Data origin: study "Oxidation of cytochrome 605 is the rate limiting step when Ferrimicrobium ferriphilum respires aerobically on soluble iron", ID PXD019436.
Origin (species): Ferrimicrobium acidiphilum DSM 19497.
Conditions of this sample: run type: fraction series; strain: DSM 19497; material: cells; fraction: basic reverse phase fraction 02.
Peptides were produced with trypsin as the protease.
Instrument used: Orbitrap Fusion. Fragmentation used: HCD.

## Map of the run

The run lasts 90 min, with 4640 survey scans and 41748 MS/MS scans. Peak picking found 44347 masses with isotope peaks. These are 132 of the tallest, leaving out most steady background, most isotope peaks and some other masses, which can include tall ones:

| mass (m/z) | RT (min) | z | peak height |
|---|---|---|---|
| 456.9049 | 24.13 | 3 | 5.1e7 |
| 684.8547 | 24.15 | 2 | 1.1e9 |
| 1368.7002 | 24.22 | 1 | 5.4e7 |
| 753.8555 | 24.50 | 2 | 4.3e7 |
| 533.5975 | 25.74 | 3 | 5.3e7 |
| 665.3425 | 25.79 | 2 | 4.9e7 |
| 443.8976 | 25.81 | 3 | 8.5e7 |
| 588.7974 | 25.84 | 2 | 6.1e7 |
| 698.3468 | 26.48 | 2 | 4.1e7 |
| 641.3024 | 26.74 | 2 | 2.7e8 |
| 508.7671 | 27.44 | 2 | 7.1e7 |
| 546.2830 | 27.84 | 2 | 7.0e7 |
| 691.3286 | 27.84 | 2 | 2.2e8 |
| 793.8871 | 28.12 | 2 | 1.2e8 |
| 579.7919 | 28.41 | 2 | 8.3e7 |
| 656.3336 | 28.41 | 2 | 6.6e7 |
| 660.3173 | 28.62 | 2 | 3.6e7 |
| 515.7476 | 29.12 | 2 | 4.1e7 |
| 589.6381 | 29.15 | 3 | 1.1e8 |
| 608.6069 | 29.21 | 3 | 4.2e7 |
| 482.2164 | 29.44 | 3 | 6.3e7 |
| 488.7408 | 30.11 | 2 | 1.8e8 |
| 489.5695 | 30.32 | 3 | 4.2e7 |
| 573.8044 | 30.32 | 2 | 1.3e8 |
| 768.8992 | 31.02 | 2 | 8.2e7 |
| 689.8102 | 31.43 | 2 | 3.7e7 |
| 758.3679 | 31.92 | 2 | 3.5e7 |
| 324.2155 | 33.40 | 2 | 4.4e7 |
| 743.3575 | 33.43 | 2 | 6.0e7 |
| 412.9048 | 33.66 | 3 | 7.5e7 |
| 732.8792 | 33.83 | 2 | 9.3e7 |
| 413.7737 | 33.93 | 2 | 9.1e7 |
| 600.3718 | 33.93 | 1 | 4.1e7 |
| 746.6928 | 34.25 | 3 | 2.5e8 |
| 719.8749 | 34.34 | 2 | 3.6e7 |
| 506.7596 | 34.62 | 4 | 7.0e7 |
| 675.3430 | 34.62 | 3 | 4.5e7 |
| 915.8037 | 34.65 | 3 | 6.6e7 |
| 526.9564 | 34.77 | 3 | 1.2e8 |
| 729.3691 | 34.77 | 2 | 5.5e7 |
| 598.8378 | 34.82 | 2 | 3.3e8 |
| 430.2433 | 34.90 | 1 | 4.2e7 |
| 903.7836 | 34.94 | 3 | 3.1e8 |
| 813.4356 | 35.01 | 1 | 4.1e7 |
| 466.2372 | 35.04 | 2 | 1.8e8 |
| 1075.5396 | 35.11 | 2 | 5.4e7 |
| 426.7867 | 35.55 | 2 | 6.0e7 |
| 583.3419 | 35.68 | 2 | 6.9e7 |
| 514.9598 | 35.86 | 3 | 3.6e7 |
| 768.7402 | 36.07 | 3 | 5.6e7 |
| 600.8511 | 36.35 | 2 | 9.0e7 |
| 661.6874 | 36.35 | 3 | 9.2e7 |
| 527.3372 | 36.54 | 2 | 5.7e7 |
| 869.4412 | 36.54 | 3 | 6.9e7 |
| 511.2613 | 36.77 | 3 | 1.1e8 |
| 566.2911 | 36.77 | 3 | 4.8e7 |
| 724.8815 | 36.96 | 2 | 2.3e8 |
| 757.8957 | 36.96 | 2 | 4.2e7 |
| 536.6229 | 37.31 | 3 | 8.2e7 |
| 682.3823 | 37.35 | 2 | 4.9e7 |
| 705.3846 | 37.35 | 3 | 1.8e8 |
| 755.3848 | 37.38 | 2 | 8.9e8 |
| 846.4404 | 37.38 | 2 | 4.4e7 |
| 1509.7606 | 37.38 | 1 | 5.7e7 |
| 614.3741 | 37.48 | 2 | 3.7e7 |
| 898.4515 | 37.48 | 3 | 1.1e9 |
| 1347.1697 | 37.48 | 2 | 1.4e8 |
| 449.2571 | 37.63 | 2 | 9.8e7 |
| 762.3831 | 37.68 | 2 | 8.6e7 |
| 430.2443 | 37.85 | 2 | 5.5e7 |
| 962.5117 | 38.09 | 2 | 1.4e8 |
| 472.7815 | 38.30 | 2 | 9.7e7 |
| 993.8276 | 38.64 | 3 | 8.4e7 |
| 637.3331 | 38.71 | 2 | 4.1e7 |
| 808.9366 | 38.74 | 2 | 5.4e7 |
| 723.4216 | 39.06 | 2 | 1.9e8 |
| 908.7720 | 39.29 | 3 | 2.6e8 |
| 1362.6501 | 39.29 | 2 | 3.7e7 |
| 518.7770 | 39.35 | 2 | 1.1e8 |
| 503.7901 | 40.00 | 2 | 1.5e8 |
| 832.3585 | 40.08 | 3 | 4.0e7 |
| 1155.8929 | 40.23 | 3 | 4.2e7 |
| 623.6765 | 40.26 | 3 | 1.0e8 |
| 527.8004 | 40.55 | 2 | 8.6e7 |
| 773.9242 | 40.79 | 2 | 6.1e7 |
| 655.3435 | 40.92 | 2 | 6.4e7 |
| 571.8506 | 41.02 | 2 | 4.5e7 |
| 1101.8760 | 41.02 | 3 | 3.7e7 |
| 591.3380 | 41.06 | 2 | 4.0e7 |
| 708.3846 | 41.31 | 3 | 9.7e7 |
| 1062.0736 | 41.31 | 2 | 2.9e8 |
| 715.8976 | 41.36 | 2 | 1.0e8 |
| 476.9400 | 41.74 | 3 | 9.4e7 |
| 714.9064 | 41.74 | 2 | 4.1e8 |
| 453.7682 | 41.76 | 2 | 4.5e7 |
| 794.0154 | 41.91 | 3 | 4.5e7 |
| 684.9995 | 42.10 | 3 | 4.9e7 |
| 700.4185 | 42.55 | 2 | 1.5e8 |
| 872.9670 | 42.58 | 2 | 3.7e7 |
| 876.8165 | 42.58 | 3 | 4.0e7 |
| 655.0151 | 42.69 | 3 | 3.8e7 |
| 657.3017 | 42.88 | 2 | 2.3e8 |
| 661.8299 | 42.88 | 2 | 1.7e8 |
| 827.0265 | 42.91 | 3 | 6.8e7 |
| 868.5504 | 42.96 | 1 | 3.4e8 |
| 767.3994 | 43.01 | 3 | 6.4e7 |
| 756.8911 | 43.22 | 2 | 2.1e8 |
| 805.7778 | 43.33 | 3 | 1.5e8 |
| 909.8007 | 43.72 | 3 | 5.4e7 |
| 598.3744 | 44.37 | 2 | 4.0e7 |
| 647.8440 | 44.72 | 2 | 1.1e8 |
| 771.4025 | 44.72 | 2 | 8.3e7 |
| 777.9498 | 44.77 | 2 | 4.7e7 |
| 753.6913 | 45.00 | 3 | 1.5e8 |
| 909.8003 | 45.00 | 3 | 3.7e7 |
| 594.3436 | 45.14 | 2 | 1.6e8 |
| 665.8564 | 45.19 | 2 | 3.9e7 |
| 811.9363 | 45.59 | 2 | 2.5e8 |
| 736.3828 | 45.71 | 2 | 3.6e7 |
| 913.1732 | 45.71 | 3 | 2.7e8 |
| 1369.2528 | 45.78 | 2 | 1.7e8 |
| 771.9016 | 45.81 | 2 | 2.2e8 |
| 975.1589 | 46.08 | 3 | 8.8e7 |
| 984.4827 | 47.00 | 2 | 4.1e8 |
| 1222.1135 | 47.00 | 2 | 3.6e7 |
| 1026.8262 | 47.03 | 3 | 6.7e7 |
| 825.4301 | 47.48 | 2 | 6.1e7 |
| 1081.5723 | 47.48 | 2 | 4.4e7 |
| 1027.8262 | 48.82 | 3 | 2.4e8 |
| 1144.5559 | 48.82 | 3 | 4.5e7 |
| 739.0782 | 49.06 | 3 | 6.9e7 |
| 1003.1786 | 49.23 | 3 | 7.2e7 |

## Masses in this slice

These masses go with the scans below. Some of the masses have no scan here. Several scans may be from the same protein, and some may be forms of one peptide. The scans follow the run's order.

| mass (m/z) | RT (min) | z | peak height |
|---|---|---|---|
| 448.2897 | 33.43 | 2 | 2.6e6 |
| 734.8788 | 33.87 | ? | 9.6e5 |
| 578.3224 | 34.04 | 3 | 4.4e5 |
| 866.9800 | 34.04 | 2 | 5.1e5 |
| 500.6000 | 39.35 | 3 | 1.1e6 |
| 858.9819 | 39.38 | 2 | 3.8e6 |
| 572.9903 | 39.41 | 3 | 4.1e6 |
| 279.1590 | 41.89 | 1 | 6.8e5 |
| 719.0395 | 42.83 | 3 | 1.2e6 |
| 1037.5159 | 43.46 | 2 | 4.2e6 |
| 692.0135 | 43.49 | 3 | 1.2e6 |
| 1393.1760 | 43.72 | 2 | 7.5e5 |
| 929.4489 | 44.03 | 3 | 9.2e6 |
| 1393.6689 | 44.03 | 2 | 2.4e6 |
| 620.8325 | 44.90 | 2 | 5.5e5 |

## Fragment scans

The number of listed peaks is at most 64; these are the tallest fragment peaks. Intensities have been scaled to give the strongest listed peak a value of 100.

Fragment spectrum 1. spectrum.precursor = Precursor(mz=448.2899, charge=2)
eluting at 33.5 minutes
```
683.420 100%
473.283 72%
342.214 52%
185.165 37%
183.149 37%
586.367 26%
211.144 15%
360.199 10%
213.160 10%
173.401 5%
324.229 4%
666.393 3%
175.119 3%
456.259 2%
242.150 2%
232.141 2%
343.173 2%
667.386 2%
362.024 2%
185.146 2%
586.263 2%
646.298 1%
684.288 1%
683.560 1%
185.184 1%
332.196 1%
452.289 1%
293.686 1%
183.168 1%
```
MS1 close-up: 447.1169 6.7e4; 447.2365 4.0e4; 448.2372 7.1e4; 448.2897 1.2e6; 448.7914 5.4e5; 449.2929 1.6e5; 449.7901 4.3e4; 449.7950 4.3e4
Ion assignments: {"175.119": "y1", "232.141": "y2", "360.199": "y3", "473.283": "y4", "586.367": "y5", "293.686": "y5++", "683.420": "y6", "342.214": "y6++", "213.160": "b2", "343.173": "y3-NH3", "456.259": "y4-NH3", "666.393": "y6-NH3", "185.165": "a2", "183.149": "int(PI-CO)", "211.144": "int(PI)", "242.150": "int(LQ)", "324.229": "int(PIL)", "452.289": "int(PILQ)"}
First choice: IVPILQGR, 99%
From: Alanine--tRNA ligase (alaS, A0A0D8FXD1)

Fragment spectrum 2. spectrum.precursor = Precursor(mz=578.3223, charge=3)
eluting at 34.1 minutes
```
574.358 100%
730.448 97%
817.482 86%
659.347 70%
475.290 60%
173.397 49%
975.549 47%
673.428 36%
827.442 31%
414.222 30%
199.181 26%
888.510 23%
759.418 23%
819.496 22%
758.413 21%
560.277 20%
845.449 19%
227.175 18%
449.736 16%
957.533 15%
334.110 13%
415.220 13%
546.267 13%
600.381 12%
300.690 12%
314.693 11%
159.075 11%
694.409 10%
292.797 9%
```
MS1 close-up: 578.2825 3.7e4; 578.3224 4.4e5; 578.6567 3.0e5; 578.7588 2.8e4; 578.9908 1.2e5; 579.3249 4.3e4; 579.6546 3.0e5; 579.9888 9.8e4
Ion assignments: {"475.290": "y4", "574.358": "y5", "673.428": "y6", "730.448": "y7", "817.482": "y8", "888.510": "y9", "975.549": "y10", "227.175": "b2", "560.277": "b5", "659.347": "b6", "758.413": "b7", "845.449": "b8", "957.533": "y10-H2O", "827.442": "b8-H2O", "199.181": "a2", "159.075": "int(SA)", "334.110": "int(M[Oxidation]GE)", "415.220": "int(EVVS)"}
First choice: LIM[Oxidation]GEVVSASGVVTQVK, 99%
From: Alanine--tRNA ligase (alaS, A0A0D8FXD1)

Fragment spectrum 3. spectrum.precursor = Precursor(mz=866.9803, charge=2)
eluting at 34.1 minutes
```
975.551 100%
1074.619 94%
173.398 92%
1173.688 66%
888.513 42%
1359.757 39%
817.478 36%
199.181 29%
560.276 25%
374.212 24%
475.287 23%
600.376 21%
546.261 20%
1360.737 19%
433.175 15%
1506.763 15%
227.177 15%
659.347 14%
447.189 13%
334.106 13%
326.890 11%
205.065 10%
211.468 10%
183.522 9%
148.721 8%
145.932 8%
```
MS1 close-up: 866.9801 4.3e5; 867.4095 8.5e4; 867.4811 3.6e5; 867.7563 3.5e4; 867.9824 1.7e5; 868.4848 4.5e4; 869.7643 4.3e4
Same neutral mass as scan 2, in a different charge state and at about the same time. Shared peaks include scan 2's b2, b5, b6, y4, y8, y9 and y10.
Ion assignments: {"475.287": "y4", "817.478": "y8", "888.513": "y9", "975.551": "y10", "1074.619": "y11", "1173.688": "y12", "1359.757": "y14", "1506.763": "y15", "227.177": "b2", "374.212": "b3", "560.276": "b5", "659.347": "b6", "199.181": "a2", "205.065": "int(M[Oxidation]G)", "334.106": "int(M[Oxidation]GE)", "433.175": "int(M[Oxidation]GEV)", "447.189": "int(IM[Oxidation]GE)"}
First choice: LIM[Oxidation]GEVVSASGVVTQVK, 99%
From: Alanine--tRNA ligase (alaS, A0A0D8FXD1)

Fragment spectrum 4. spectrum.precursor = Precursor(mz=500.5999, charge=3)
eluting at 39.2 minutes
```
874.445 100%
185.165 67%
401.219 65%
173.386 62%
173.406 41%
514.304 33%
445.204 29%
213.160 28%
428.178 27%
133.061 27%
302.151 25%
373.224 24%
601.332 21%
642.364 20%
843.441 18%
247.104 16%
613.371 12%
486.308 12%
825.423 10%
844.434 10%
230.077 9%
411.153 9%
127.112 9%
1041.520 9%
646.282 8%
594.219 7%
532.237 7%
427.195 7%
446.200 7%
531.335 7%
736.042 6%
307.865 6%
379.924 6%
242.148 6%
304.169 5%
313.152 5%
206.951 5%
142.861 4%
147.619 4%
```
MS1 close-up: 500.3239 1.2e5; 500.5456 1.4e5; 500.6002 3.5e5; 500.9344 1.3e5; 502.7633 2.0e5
Ion assignments: {"133.061": "y1", "247.104": "y2", "445.204": "y4", "532.237": "y5", "646.282": "y7", "213.160": "b2", "514.304": "b5", "613.371": "b6", "230.077": "y2-NH3", "427.195": "y4-H2O", "428.178": "y4-NH3", "185.165": "a2", "486.308": "a5", "302.151": "int(PGF)", "313.152": "int(PTN)", "401.219": "int(PGFV)", "642.364": "int(PGFVIQ)"}
First choice: VIPGFVIQGGSPTNN, 99%
From: Peptidyl-prolyl cis-trans isomerase (cypB, A0A0D8FTG1)

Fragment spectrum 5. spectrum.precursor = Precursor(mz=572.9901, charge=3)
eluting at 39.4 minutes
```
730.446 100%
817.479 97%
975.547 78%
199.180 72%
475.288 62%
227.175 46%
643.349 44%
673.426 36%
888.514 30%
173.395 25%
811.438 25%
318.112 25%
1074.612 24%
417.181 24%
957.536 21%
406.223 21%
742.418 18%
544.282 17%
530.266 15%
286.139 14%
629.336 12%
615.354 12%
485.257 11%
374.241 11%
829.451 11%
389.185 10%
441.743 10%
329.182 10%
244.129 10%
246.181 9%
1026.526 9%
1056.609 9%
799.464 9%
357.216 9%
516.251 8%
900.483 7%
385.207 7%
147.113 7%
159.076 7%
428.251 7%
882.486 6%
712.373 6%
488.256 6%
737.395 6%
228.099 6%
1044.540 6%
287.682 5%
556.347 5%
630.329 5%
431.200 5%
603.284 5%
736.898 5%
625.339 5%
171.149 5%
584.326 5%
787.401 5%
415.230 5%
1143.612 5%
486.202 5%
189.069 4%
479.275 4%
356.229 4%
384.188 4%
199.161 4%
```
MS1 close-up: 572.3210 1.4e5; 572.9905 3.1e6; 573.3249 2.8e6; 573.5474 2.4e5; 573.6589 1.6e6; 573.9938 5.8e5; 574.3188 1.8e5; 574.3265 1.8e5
Relative to scan 2, this peptide measures about 16.00 Da lighter. Recurring here: that scan's b2, y4, y6, y7, y8, y9 and y10. Moved by the same mass: scan 2's b5 to 544.282, b6 to 643.349, b7 to 742.418, b8 to 829.451.
Ion assignments: {"147.113": "y1", "246.181": "y2", "374.241": "y3", "475.288": "y4", "287.682": "y5++", "673.426": "y6", "730.446": "y7", "817.479": "y8", "888.514": "y9", "975.547": "y10", "1074.612": "y11", "227.175": "b2", "544.282": "b5", "643.349": "b6", "742.418": "b7", "829.451": "b8", "900.483": "b9", "1044.540": "b11", "1143.612": "b12", "356.229": "y3-H2O", "357.216": "y3-NH3", "556.347": "y5-H2O", "799.464": "y8-H2O", "957.536": "y10-H2O", "479.275": "y10-H2O++", "1056.609": "y11-H2O", "736.898": "y15-H2O++", "625.339": "b6-H2O", "811.438": "b8-H2O", "1026.526": "b11-H2O", "199.180": "a2", "615.354": "a6", "159.076": "int(SA)", "189.069": "int(MG)", "244.129": "int(SGV)", "286.139": "int(GEV)", "318.112": "int(MGE)", "329.182": "int(VTQ)", "385.207": "int(GEVV)", "417.181": "int(MGEV)", "428.251": "int(VVTQ)", "737.395": "y15-H2O++ M+1"}
First choice: LIMGEVVSASGVVTQVK, 99%
From: Alanine--tRNA ligase (alaS, A0A0D8FXD1)

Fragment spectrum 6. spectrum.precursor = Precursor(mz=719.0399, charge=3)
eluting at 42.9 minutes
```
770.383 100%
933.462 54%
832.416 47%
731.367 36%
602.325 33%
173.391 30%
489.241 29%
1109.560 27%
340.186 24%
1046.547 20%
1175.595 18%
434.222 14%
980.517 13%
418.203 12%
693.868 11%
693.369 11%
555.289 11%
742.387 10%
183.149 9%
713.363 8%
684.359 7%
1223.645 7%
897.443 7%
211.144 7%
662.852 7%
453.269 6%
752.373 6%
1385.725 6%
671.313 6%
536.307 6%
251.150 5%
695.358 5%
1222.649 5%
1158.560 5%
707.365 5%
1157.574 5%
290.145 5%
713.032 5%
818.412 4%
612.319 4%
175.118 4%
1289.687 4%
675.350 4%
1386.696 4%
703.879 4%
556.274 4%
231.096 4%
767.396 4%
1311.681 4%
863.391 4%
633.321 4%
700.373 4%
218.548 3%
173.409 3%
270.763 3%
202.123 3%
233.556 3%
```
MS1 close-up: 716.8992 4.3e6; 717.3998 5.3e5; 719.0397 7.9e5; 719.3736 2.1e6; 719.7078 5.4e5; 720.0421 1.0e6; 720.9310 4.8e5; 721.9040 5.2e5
Ion assignments: {"175.118": "y1", "290.145": "y2", "418.203": "y3", "489.241": "y4", "602.325": "y5", "731.367": "y6", "832.416": "y7", "933.462": "y8", "1046.547": "y9", "1175.595": "y10", "1385.725": "y12", "693.369": "y12++", "251.150": "b2", "671.313": "b6", "770.383": "b7", "434.222": "b8++", "980.517": "b9", "1109.560": "b10", "555.289": "b10++", "1222.649": "b11", "1157.574": "y10-H2O", "1158.560": "y10-NH3", "684.359": "y12-H2O++", "752.373": "b7-H2O", "742.387": "a7", "713.032": "precursor-H2O+++", "713.363": "precursor-NH3+++", "183.149": "int(PI-CO)", "211.144": "int(PI)", "231.096": "int(TE)", "340.186": "int(PIE)", "453.269": "int(PIEL)", "693.868": "y12++ M+1", "1223.645": "b11 M+1"}
First choice: LHDTFGVPIELTTEIAQDR, 99%
From: Alanine--tRNA ligase (alaS, A0A0D8FXD1)

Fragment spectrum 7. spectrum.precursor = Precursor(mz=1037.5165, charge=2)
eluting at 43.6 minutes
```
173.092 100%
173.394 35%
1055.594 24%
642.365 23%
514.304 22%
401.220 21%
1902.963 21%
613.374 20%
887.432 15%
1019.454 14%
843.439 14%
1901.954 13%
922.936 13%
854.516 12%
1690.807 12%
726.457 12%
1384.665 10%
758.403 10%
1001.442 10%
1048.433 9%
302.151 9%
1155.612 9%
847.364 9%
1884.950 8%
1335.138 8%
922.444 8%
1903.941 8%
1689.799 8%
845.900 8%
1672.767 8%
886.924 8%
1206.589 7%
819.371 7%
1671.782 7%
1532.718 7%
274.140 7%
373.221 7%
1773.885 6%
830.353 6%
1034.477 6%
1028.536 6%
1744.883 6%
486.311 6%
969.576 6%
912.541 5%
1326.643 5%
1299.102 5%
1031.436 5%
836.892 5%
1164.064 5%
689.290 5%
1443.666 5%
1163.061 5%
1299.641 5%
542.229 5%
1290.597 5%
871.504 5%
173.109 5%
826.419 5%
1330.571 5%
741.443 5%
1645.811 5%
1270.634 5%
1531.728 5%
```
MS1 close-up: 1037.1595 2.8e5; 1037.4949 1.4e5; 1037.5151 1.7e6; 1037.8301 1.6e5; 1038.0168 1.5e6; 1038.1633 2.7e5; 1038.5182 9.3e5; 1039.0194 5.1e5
Against scan 4, the neutral mass is about 574.24 Da heavier. The peaks in common include scan 4's b5 and b6. Shifted by that mass: scan 4's y4 to 1019.454 (y10 here).
Ion assignments: {"173.092": "y2", "274.140": "y3", "1019.454": "y10", "514.304": "b5", "613.374": "b6", "726.457": "b7", "854.516": "b8", "1055.594": "b11", "1901.954": "b19", "689.290": "y7-H2O", "1001.442": "y10-H2O", "1330.571": "y14-H2O", "1443.666": "y15-H2O", "1689.799": "y17-H2O", "486.311": "a5", "302.151": "int(PGF)", "401.220": "int(PGFV)", "642.365": "int(PGFVIQ)", "1690.807": "y17-H2O M+1", "1902.963": "b19 M+1"}
First choice: VIPGFVIQGGSPTNNDFGTPG, 90%
From: Peptidyl-prolyl cis-trans isomerase (cypB, A0A0D8FTG1)

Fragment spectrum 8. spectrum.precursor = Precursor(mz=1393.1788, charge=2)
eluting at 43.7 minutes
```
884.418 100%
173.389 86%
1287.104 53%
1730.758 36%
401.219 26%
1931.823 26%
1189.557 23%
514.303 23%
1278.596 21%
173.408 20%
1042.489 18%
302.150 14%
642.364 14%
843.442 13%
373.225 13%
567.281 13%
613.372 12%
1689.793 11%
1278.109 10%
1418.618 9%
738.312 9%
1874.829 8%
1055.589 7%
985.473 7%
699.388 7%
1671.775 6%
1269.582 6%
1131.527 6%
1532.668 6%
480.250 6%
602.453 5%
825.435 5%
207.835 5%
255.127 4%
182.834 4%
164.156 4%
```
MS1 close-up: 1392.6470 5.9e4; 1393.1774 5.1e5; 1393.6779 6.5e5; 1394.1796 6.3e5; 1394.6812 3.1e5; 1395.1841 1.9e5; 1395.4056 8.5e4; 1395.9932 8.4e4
Against scan 7, this peptide measures about 711.32 Da heavier. The peaks in common include scan 7's b5, b6 and b11. Shifted by that mass: scan 7's y2 to 884.418 (y8 here), y3 to 985.473 (y9 here), y10 to 1730.758 (y16 here).
Ion assignments: {"480.250": "y4", "567.281": "y5", "884.418": "y8", "985.473": "y9", "1042.489": "y10", "1189.557": "y11", "1418.618": "y13", "1532.668": "y14", "1730.758": "y16", "1874.829": "y18", "1287.104": "y25++", "514.303": "b5", "613.372": "b6", "1055.589": "b11", "1278.109": "y25-H2O++", "1278.596": "y25-NH3++", "302.150": "int(PGF)", "401.219": "int(PGFV)", "642.364": "int(PGFVIQ)"}
First choice: VIPGFVIQGGSPTNNDFGTPGYSFADK, 99%
From: Peptidyl-prolyl cis-trans isomerase (cypB, A0A0D8FTG1)

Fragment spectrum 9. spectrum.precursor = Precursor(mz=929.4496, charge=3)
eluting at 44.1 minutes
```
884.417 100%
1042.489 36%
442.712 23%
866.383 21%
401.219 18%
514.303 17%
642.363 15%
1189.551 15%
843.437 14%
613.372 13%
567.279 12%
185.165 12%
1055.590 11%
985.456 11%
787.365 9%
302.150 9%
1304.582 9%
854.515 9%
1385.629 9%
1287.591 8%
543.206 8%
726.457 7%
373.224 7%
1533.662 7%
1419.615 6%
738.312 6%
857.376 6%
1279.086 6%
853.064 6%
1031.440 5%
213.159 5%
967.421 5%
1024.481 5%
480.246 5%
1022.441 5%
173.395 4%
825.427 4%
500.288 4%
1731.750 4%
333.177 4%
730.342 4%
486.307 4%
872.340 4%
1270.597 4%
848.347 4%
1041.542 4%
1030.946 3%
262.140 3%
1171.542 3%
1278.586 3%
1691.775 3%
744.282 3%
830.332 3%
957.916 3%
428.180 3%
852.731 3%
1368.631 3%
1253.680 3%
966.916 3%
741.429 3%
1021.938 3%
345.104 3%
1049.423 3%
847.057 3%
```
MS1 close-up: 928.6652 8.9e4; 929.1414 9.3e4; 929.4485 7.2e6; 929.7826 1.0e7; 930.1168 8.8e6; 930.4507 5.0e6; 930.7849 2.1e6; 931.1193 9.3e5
Relative to scan 8, the neutral mass is about 0.98 Da heavier. Recurring here: that scan's b6, b11, y4, y5, y8, y9, y10 and y11. Moved by the same mass, divided by the ion's charge: that scan's y13 to 1419.615, y14 to 1533.662, y16 to 1731.750, y25++ to 1287.591.
Ion assignments: {"262.140": "y2", "333.177": "y3", "480.246": "y4", "567.279": "y5", "730.342": "y6", "787.365": "y7", "884.417": "y8", "442.712": "y8++", "985.456": "y9", "1042.489": "y10", "1189.551": "y11", "1304.582": "y12", "1419.615": "y13", "1533.662": "y14", "1731.750": "y16", "866.383": "y16++", "966.916": "y19++", "1030.946": "y20++", "1287.591": "y25++", "213.159": "b2", "514.303": "b5", "613.372": "b6", "726.457": "b7", "854.515": "b8", "1055.590": "b11", "1253.680": "b13", "1024.481": "y10-H2O", "1171.542": "y11-H2O", "857.376": "y16-H2O++", "957.916": "y19-H2O++", "1021.938": "y20-H2O++", "1022.441": "y20-NH3++", "1278.586": "y25-H2O++", "1279.086": "y25-NH3++", "185.165": "a2", "486.307": "a5", "302.150": "int(PGF)", "345.104": "int(NN[Deamidated]D)", "401.219": "int(PGFV)", "428.180": "int(PTNN[Deamidated])", "543.206": "int(PTNN[Deamidated]D)", "642.363": "int(PGFVIQ)", "967.421": "y19++ M+1", "1031.440": "y20++ M+1"}
First choice: VIPGFVIQGGSPTNN[Deamidated]DFGTPGYSFADK, 90%; alternatively VIPGFVIQGGSPTN[Deamidated]NDFGTPGYSFADK, 10%
These differ only in where the modification sits.
From: Peptidyl-prolyl cis-trans isomerase (cypB, A0A0D8FTG1)

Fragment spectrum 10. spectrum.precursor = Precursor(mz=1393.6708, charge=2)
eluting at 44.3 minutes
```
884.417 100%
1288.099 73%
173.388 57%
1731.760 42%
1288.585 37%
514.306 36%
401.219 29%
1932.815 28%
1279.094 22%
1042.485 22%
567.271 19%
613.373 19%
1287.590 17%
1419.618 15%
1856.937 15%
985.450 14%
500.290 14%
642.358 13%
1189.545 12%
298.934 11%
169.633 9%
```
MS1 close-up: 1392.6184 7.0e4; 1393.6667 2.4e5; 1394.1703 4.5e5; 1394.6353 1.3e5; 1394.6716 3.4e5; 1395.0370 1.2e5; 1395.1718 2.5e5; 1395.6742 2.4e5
The same neutral mass as scan 9, at another charge and at about the same time. The peaks in common include that scan's y5, y8, y9, y10, y11, y13, y16 and y25++.
Ion assignments: {"567.271": "y5", "884.417": "y8", "985.450": "y9", "1042.485": "y10", "1189.545": "y11", "1419.618": "y13", "1731.760": "y16", "1932.815": "y19", "1287.590": "y25++", "514.306": "b5", "613.373": "b6", "1279.094": "y25-NH3++", "401.219": "int(PGFV)", "642.358": "int(PGFVIQ)"}
First choice: VIPGFVIQGGSPTNN[Deamidated]DFGTPGYSFADK, 60%; alternatively VIPGFVIQGGSPTN[Deamidated]NDFGTPGYSFADK, 25%
These differ only in where the modification sits.
From: Peptidyl-prolyl cis-trans isomerase (cypB, A0A0D8FTG1)

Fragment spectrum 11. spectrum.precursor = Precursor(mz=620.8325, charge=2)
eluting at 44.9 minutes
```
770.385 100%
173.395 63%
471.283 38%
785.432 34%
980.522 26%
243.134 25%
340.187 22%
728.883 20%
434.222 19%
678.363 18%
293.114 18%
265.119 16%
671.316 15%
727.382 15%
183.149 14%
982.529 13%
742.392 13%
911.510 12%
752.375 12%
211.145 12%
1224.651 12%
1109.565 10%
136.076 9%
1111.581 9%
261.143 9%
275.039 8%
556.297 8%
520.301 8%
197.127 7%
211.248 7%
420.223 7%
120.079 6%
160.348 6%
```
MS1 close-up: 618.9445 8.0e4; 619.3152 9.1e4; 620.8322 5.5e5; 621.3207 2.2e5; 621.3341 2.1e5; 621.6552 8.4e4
Against scan 6, this peptide measures about 914.45 Da lighter. The peaks in common include that scan's b6, b7, b8++, b9 and b10. Shifted by that mass: scan 6's y10 to 261.143 (y2 here), y12 to 471.283 (y4 here).
Ion assignments: {"261.143": "y2", "471.283": "y4", "671.316": "b6", "770.385": "b7", "434.222": "b8++", "980.522": "b9", "1109.565": "b10", "243.134": "y2-H2O", "752.375": "b7-H2O", "742.392": "a7", "183.149": "int(PI-CO)", "197.127": "int(VP)", "211.145": "int(PI)", "340.187": "int(PIE)", "120.079": "imm(F)"}
First choice: LHDTFGVPIEL, 99%
From: Alanine--tRNA ligase (alaS, A0A0D8FXD1)

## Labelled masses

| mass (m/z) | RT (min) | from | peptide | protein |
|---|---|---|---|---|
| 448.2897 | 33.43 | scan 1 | IVPILQGR | alaS |
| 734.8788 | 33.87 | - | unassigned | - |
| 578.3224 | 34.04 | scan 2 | LIM[Oxidation]GEVVSASGVVTQVK | alaS |
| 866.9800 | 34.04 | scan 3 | LIM[Oxidation]GEVVSASGVVTQVK | alaS |
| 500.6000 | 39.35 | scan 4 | VIPGFVIQGGSPTNN | cypB |
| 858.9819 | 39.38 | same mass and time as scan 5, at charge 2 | LIMGEVVSASGVVTQVK | alaS |
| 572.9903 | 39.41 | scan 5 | LIMGEVVSASGVVTQVK | alaS |
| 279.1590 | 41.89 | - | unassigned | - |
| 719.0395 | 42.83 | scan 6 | LHDTFGVPIELTTEIAQDR | alaS |
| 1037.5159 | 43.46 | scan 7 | VIPGFVIQGGSPTNNDFGTPG | cypB |
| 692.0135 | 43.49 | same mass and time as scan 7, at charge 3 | VIPGFVIQGGSPTNNDFGTPG | cypB |
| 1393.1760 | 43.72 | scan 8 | VIPGFVIQGGSPTNNDFGTPGYSFADK | cypB |
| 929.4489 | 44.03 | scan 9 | VIPGFVIQGGSPTNN[Deamidated]DFGTPGYSFADK (site uncertain) | cypB |
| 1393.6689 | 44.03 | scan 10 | VIPGFVIQGGSPTNN[Deamidated]DFGTPGYSFADK (site uncertain) | cypB |
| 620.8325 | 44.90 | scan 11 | LHDTFGVPIEL | alaS |

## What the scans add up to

- Scans 1, 2, 3, 5, 6 and 11: 4 peptides of Alanine--tRNA ligase (alaS, A0A0D8FXD1). These scans cover residues 230-237, 385-403 and 601-617 of its 855 residues.
- Scans 4, 7, 8, 9 and 10: 3 peptides of Peptidyl-prolyl cis-trans isomerase (cypB, A0A0D8FTG1). These scans cover residues 151-177 of its 264 residues.